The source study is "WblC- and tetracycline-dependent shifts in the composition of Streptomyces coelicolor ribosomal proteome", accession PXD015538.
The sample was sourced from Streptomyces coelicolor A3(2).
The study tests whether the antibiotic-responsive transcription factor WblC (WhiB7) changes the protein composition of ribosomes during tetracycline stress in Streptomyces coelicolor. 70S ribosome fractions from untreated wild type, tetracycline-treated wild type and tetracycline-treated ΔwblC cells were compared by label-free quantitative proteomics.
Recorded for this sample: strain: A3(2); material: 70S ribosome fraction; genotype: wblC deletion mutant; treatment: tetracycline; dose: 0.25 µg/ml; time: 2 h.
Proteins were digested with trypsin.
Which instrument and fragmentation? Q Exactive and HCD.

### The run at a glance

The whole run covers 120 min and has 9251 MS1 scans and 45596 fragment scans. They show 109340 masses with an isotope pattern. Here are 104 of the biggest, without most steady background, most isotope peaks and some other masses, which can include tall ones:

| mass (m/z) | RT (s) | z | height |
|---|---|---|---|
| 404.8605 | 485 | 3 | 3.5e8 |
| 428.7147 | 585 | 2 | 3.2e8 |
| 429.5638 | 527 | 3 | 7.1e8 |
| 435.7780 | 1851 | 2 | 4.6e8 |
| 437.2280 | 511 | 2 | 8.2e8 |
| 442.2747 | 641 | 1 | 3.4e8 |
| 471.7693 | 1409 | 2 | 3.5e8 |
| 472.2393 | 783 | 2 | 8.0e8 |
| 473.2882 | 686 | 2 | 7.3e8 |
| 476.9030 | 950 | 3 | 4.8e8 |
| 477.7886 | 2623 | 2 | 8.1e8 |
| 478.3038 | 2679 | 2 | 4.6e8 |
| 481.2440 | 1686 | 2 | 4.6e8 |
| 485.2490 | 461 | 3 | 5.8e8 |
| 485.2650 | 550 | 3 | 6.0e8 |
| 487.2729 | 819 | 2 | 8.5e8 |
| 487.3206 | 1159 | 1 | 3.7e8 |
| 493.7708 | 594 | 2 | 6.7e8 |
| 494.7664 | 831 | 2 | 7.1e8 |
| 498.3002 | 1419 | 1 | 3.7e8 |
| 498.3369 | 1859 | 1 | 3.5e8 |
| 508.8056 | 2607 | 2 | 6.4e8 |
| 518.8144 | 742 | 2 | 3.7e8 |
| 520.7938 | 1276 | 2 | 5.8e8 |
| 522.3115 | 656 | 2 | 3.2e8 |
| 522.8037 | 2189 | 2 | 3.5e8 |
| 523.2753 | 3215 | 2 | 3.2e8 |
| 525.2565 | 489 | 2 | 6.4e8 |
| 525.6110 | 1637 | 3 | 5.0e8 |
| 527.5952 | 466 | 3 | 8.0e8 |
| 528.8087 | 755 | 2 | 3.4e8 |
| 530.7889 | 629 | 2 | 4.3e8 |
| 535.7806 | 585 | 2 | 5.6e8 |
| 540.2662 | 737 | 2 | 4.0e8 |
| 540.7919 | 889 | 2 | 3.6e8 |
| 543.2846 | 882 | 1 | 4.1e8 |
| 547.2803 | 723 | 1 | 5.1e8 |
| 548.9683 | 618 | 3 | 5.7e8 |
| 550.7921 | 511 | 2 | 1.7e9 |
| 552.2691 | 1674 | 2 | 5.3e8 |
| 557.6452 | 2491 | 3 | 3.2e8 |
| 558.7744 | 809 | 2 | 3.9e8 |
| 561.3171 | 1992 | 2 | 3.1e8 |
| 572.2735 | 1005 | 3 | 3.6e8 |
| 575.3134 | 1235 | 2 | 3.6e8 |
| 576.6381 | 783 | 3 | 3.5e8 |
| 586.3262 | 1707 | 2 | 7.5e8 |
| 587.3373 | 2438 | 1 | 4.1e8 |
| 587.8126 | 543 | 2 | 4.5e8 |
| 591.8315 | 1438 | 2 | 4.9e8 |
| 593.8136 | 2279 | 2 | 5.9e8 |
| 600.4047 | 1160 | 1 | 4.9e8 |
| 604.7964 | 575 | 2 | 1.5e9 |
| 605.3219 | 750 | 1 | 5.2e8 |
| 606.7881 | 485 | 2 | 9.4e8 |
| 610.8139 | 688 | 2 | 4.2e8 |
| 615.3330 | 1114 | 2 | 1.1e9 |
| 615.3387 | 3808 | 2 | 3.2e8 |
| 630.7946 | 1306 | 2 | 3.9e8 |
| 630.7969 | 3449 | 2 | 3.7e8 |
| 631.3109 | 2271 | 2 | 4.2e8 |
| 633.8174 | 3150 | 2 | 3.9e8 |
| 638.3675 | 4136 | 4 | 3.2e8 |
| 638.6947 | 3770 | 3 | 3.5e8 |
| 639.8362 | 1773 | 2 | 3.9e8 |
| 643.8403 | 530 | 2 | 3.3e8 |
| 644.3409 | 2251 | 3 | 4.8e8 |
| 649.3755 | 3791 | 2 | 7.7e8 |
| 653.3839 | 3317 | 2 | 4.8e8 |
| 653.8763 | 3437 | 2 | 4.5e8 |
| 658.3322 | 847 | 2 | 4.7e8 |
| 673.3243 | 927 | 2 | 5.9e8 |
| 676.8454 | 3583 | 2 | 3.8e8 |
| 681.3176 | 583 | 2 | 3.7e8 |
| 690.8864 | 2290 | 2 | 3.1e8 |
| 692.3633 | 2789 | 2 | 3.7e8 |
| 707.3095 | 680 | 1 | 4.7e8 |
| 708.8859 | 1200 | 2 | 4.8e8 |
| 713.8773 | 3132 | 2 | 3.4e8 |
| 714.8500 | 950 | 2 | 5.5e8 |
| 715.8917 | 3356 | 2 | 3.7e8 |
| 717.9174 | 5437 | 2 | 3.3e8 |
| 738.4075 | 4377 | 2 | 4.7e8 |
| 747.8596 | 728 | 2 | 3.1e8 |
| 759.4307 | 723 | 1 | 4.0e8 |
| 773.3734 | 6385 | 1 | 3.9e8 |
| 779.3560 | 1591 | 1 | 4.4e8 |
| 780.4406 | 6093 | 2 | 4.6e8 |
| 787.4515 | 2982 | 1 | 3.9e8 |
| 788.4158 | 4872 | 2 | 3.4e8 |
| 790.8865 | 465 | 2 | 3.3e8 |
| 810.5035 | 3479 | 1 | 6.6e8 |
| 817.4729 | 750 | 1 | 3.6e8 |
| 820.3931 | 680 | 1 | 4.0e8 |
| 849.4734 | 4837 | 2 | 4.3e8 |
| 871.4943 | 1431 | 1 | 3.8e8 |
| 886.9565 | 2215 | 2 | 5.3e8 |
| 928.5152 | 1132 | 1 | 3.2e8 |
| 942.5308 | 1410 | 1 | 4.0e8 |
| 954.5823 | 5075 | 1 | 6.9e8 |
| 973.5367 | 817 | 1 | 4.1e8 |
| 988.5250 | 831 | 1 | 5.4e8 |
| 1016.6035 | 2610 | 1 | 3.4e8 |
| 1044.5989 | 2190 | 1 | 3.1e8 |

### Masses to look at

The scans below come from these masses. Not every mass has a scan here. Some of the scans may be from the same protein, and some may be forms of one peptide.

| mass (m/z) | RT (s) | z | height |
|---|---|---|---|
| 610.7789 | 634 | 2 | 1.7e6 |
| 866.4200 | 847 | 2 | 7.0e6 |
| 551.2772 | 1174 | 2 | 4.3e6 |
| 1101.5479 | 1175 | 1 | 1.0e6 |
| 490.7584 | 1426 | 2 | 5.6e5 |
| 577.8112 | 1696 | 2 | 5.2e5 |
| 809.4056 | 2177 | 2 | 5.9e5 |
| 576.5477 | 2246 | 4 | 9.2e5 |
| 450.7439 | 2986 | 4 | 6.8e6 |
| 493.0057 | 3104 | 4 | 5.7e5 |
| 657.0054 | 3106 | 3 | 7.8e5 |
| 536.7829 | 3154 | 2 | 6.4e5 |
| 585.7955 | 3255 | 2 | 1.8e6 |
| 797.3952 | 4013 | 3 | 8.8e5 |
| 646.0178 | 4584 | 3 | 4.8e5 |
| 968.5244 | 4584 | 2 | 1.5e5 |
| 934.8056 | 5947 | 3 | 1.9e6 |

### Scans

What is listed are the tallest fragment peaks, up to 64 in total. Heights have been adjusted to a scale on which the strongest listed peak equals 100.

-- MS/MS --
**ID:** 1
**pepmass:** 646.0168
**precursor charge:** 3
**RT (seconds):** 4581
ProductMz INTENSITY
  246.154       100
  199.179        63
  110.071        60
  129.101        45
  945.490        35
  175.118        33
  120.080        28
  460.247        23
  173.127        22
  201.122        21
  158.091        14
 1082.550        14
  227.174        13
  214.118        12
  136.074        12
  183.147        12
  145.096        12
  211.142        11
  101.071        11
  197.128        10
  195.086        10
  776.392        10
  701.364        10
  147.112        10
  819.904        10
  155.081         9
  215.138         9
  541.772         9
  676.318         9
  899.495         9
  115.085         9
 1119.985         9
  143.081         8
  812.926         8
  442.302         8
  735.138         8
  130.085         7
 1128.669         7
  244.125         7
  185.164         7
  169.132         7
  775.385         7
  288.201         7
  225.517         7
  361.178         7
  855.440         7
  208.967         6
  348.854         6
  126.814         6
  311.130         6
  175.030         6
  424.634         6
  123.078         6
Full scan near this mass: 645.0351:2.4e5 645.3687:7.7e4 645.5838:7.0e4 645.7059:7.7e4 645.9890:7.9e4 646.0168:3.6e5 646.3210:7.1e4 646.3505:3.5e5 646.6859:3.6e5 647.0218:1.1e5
Best hit: ILTAAAALEHGIVTDVDAR [very strong, 99%]
Peak identities: 110.071: Imm-H | 115.085: int AA-CO | 143.081: int AA | 158.091: y1-NH3 | 173.127: int VT-CO | 175.118: y1 | 195.086: int HG | 197.128: int LT-H2O | 199.179: a2 | 201.122: int VT | 214.118: int AAA | 215.138: int LT | 227.174: b2 | 244.125: int TAA | 246.154: y2 | 361.178: y3 | 460.247: y4 | 541.772: y10²⁺ | 676.318: y6 | 775.385: y7 | 855.440: y17²⁺ | 945.490: y9 | 1082.550: y10

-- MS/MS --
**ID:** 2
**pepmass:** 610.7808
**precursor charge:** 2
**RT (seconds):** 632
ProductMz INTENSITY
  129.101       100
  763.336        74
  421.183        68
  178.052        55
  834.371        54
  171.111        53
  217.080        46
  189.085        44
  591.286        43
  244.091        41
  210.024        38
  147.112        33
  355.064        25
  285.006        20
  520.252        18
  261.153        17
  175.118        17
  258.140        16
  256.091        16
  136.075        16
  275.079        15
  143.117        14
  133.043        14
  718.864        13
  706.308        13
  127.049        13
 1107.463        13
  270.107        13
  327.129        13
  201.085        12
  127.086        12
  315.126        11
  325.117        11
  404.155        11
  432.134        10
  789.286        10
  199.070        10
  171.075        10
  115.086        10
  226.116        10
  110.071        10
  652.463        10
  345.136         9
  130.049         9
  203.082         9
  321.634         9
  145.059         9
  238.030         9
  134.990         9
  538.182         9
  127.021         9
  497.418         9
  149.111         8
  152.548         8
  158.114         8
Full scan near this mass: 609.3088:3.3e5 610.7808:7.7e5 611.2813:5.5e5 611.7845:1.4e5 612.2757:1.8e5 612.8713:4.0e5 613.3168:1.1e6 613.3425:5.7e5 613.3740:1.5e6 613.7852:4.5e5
Best hit: IGSEAGDAVC[Carbamidomethyl]NK [very strong, 99%]
Peak identities: 129.101: y1-H2O | 133.043: Imm-C(cam) | 143.117: a2 | 147.112: y1 | 171.111: b2 | 244.091: int AGD | 258.140: b3 | 261.153: y2 | 315.126: int AGDA | 345.136: int GSEA | 404.155: y3-NH3 | 421.183: y3 | 520.252: y4 | 591.286: y5 | 706.308: y6 | 763.336: y7 | 834.371: y8 | 1107.463: y11

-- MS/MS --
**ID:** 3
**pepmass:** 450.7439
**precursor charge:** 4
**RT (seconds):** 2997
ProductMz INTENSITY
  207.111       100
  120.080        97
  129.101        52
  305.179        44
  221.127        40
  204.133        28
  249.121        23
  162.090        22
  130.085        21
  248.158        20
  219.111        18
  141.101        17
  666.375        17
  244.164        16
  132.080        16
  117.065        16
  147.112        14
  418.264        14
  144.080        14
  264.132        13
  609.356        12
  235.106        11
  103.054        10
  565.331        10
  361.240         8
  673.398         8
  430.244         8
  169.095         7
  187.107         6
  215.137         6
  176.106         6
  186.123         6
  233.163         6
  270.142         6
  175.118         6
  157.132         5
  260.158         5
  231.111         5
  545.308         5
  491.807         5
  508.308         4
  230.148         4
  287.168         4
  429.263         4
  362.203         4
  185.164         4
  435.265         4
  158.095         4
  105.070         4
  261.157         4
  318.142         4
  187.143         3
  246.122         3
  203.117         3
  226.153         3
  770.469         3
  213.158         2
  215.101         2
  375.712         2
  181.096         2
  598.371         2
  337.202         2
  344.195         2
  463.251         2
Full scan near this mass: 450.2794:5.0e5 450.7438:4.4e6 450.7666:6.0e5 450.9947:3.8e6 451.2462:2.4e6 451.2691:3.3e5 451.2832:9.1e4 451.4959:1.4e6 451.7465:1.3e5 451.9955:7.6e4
Best hit: no reliable match

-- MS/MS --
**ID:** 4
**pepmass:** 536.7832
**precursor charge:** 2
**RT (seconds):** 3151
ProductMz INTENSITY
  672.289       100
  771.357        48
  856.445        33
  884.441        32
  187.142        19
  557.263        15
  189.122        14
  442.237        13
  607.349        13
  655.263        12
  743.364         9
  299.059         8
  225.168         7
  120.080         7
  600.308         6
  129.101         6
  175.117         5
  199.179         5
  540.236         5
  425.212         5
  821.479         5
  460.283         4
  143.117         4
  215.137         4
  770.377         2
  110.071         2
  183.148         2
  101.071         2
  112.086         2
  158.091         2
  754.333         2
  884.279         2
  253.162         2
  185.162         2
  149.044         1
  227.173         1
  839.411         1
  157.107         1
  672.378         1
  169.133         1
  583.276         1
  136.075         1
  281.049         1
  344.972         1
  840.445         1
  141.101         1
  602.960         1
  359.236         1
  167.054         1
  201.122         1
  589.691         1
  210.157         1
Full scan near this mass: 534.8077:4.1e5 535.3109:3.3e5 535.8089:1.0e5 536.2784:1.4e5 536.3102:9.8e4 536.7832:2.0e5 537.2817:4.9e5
Best hit: RLGDDDVLLG [very strong, 99%]
Peak identities: 112.086: Imm-R-NH3 | 189.122: y2 | 199.179: int LL-CO | 227.173: int LL | 253.162: b2-NH3 | 425.212: b4-NH3 | 442.237: b4 | 540.236: b5-NH3 | 557.263: b5 | 655.263: b6-NH3 | 672.289: b6 | 743.364: a7 | 754.333: b7-NH3 | 771.357: b7 | 856.445: a8 | 884.441: b8

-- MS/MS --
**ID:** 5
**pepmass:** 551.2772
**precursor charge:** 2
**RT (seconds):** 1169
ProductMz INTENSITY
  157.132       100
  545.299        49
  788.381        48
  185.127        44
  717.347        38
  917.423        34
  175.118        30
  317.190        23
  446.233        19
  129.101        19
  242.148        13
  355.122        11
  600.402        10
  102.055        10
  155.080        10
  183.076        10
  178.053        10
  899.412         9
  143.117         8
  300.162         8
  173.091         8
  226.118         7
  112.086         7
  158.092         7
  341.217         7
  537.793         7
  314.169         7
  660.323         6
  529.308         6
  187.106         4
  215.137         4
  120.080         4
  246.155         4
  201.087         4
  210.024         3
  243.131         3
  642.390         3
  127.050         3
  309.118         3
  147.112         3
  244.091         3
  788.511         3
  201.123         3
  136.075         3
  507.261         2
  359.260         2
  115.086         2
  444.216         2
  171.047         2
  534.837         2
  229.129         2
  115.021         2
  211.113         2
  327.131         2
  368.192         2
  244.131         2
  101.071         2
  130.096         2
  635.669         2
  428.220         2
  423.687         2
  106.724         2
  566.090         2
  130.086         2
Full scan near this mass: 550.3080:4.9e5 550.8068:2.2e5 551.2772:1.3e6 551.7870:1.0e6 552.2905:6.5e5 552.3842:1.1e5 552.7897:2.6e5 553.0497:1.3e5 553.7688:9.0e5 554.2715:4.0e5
Best hit: ALEAGDVEAAR [very strong, 99%]
Peak identities: 102.055: Imm-E | 112.086: Imm-R-NH3 | 157.132: a2 | 158.092: y1-NH3 | 173.091: int EA-CO | 175.118: y1 | 183.076: int EA-H2O | 185.127: b2 | 201.087: int EA | 215.137: int LE-CO | 229.129: y2-NH3 | 243.131: int LE | 244.091: int AGD | 246.155: y2 | 300.162: y3-NH3 | 314.169: b3 | 317.190: y3 | 428.220: y4-H2O | 446.233: y4 | 545.299: y5 | 660.323: y6 | 717.347: y7 | 788.381: y8 | 899.412: y9-H2O | 917.423: y9

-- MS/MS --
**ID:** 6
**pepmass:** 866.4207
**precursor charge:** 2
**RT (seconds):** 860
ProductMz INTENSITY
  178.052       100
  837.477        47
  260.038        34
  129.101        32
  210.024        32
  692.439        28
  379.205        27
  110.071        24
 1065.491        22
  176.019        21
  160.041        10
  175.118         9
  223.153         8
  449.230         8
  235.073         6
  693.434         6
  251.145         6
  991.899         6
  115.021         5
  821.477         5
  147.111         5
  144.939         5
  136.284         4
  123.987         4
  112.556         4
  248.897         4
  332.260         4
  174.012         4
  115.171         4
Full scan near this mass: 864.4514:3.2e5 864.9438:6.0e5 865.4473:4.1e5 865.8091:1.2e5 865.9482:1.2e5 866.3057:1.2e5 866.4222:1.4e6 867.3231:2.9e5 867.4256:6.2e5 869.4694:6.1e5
Best hit: unidentified

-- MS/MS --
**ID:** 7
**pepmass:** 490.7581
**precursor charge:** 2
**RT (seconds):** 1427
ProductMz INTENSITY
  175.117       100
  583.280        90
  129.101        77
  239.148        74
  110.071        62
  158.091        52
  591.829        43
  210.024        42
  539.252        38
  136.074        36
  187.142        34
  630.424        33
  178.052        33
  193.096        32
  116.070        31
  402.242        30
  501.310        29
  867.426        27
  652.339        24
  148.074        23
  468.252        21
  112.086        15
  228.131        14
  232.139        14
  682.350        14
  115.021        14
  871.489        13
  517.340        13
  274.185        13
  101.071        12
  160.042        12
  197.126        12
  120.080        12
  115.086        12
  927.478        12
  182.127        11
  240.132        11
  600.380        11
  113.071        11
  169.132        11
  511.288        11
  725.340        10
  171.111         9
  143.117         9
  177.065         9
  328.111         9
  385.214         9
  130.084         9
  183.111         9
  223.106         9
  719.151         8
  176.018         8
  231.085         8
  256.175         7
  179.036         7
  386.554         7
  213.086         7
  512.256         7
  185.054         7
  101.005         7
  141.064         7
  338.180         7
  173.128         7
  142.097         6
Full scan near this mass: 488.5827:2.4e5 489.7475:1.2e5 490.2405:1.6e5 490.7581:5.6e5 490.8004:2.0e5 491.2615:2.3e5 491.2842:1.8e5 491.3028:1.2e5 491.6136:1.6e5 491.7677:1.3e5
Best hit: LGGTLSYGGR [very strong, 99%]
Peak identities: 112.086: Imm-R-NH3 | 136.074: Imm-Y | 143.117: a2 | 158.091: y1-NH3 | 171.111: b2 | 175.117: y1 | 228.131: b3 | 232.139: y2 | 511.288: b6-H2O | 539.252: y5 | 652.339: y6 | 867.426: y9

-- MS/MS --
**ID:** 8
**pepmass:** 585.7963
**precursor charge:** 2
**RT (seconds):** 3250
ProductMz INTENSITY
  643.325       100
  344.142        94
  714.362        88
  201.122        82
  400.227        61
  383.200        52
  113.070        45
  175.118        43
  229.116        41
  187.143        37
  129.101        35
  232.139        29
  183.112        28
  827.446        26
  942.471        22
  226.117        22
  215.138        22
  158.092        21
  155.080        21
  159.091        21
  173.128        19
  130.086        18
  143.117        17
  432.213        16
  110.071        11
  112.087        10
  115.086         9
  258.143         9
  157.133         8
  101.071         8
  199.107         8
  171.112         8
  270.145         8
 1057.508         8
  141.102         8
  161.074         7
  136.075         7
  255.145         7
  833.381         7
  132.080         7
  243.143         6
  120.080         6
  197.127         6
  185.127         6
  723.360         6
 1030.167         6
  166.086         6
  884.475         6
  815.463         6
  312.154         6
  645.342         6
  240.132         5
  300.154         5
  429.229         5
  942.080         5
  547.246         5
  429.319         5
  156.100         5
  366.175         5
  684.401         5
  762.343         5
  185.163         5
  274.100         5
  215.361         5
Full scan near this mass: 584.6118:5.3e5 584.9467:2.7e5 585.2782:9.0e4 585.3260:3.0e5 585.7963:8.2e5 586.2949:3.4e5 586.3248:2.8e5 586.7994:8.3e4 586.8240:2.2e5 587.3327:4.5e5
Best hit: LDDLAGWPGAR [very strong, 99%]
Peak identities: 112.087: Imm-R-NH3 | 155.080: int PG | 157.133: int LA-CO | 158.092: y1-NH3 | 159.091: Imm-W | 175.118: y1 | 185.127: int LA | 201.122: a2 | 226.117: int PGA | 229.116: b2 | 300.154: int DLA | 344.142: b3 | 383.200: y4-NH3 | 400.227: y4 | 643.325: y6 | 714.362: y7 | 827.446: y8 | 942.471: y9

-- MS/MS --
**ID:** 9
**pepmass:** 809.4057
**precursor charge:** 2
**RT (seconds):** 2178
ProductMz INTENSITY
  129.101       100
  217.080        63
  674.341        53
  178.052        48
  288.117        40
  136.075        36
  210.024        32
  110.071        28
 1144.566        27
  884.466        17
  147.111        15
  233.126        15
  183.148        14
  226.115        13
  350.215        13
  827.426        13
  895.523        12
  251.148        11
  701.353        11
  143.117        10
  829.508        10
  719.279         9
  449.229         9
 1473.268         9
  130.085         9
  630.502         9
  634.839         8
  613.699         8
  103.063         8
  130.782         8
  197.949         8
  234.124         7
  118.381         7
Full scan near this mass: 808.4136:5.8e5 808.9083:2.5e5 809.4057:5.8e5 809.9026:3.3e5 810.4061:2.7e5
Best hit: TDAVSPYPLPQSTNK [strong, 90%]
Peak identities: 129.101: y1-H2O | 130.085: y1-NH3 | 136.075: Imm-Y | 147.111: y1 | 217.080: b2 | 288.117: b3 | 449.229: y4 | 674.341: y6 | 884.466: y8

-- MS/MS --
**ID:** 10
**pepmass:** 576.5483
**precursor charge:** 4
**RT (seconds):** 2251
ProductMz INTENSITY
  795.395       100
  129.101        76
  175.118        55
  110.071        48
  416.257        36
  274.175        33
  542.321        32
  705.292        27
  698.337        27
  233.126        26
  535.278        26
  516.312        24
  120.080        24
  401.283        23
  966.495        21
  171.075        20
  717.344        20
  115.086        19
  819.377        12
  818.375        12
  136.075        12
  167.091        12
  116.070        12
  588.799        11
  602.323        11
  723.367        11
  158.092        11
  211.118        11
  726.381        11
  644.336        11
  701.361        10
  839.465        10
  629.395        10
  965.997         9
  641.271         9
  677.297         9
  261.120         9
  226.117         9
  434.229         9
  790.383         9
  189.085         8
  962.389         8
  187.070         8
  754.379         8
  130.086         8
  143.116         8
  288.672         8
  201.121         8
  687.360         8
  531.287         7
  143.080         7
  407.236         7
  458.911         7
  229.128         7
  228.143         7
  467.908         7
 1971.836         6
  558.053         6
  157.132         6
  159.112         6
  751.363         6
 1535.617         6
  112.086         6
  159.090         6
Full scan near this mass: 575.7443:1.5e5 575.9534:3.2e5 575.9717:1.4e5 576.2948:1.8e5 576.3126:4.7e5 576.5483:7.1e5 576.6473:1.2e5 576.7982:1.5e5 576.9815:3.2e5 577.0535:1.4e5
Best hit: ARLPHLC[Carbamidomethyl]GRDPQALDADGIAR at M+1 [strong, 90%]
Peak identities: 110.071: Imm-H | 112.086: Imm-R-NH3 | 158.092: y1-NH3 | 175.118: y1 | 211.118: b2-NH3 | 228.143: b2 | 229.128: y2-NH3 | 416.257: y4 | 467.908: b12³⁺ | 531.287: y5 | 588.799: b10²⁺ | 602.323: y6 | 701.361: b12²⁺ | 717.344: y7

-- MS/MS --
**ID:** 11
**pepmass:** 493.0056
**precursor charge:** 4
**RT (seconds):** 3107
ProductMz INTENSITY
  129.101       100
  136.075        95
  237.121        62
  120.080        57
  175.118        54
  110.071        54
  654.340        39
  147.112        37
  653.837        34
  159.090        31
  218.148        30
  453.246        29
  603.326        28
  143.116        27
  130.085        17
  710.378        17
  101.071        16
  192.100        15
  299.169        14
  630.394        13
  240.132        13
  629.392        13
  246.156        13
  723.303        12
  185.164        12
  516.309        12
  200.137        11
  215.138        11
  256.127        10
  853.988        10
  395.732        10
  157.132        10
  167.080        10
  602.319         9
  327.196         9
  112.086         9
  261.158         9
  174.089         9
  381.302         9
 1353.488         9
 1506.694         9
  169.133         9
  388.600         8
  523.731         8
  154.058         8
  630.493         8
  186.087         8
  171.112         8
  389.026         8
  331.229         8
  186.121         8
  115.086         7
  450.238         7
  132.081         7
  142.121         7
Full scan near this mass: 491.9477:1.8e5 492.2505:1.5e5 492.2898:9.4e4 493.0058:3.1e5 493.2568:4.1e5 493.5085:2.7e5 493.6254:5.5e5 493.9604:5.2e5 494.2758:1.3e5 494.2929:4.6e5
Best hit: TYDGILTGKDDRLAFQR [strong, 90%]
Peak identities: 101.071: Imm-Q | 112.086: Imm-R-NH3 | 120.080: Imm-F | 136.075: Imm-Y | 175.118: y1 | 237.121: a2 | 395.732: y6²⁺ | 450.238: y3 | 453.246: y7²⁺ | 603.326: y10²⁺ | 653.837: y11²⁺ | 654.340: y11²⁺ M+1 | 710.378: y12²⁺

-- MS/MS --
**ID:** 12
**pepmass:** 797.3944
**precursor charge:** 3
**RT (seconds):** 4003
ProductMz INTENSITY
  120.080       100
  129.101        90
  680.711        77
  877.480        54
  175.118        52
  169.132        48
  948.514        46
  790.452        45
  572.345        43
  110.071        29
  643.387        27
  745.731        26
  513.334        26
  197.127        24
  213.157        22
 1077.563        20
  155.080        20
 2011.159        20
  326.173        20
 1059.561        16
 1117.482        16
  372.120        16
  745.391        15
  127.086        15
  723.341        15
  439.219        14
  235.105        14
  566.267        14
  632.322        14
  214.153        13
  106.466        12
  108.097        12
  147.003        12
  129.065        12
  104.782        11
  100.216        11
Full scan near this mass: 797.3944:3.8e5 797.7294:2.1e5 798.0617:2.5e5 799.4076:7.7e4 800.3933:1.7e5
Best hit: ADAAQHPSPNAGPVEASFAGALGVR [strong, 90%]
Peak identities: 110.071: Imm-H | 120.080: Imm-F | 127.086: int GP-CO | 129.065: int AG | 155.080: int GP | 169.132: int PV-CO | 175.118: y1 | 197.127: int PV | 235.105: int SF | 572.345: y6 | 643.387: y7 | 790.452: y8 | 877.480: y9 | 948.514: y10 | 1059.561: y11-H2O | 1077.563: y11 | 1117.482: b12

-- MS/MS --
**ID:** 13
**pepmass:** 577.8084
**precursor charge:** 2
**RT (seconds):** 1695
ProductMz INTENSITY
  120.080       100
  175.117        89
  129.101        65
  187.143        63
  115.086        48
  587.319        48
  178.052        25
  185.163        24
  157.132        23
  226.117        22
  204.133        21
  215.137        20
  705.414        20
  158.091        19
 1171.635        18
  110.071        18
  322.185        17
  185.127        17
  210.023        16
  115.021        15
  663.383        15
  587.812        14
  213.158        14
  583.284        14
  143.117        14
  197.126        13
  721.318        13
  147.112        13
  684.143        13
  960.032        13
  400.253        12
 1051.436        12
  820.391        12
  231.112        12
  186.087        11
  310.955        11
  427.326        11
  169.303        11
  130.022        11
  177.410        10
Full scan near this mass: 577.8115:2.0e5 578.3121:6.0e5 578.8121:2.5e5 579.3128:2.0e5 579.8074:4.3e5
Best hit: unidentified

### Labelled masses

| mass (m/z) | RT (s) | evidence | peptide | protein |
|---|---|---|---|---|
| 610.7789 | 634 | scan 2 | IGSEAGDAVC[Carbamidomethyl]NK | Peptidoglycan D,D-transpeptidase PbpA (Q9ADP3) |
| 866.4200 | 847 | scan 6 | not assigned | - |
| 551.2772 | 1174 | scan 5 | ALEAGDVEAAR | cobD |
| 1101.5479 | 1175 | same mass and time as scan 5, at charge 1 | ALEAGDVEAAR | cobD |
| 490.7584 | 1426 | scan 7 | LGGTLSYGGR | cobD |
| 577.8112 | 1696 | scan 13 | not assigned | - |
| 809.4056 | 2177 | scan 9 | TDAVSPYPLPQSTNK | Peptidoglycan D,D-transpeptidase PbpA (Q9ADP3) |
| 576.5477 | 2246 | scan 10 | ARLPHLC[Carbamidomethyl]GRDPQALDADGIAR at M+1 | cobD |
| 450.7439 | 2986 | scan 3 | not assigned | - |
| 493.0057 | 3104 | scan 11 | TYDGILTGKDDRLAFQR | Peptidoglycan D,D-transpeptidase PbpA (Q9ADP3) |
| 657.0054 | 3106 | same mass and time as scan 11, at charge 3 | TYDGILTGKDDRLAFQR | Peptidoglycan D,D-transpeptidase PbpA (Q9ADP3) |
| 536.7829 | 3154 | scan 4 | RLGDDDVLLG | Membrane protein (Q9Z579) |
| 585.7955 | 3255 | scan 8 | LDDLAGWPGAR | cobD |
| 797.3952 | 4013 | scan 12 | ADAAQHPSPNAGPVEASFAGALGVR | cobD |
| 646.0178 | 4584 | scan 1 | ILTAAAALEHGIVTDVDAR | Peptidoglycan D,D-transpeptidase PbpA (Q9ADP3) |
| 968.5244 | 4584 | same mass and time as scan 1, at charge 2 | ILTAAAALEHGIVTDVDAR | Peptidoglycan D,D-transpeptidase PbpA (Q9ADP3) |
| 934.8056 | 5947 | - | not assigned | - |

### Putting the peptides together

- Scans 1, 2, 9 and 11: 4 peptides of Peptidoglycan D,D-transpeptidase PbpA (SCO4013, Q9ADP3). These scans cover residues 104-120 and 224-269 of its 495 residues.
- Scans 5, 7, 8, 10 and 12: 5 peptides of Cobalamin biosynthesis protein CobD (cobD, Q9RJ21). These scans cover residues 108-139, 198-208 and 230-264 of its 327 residues.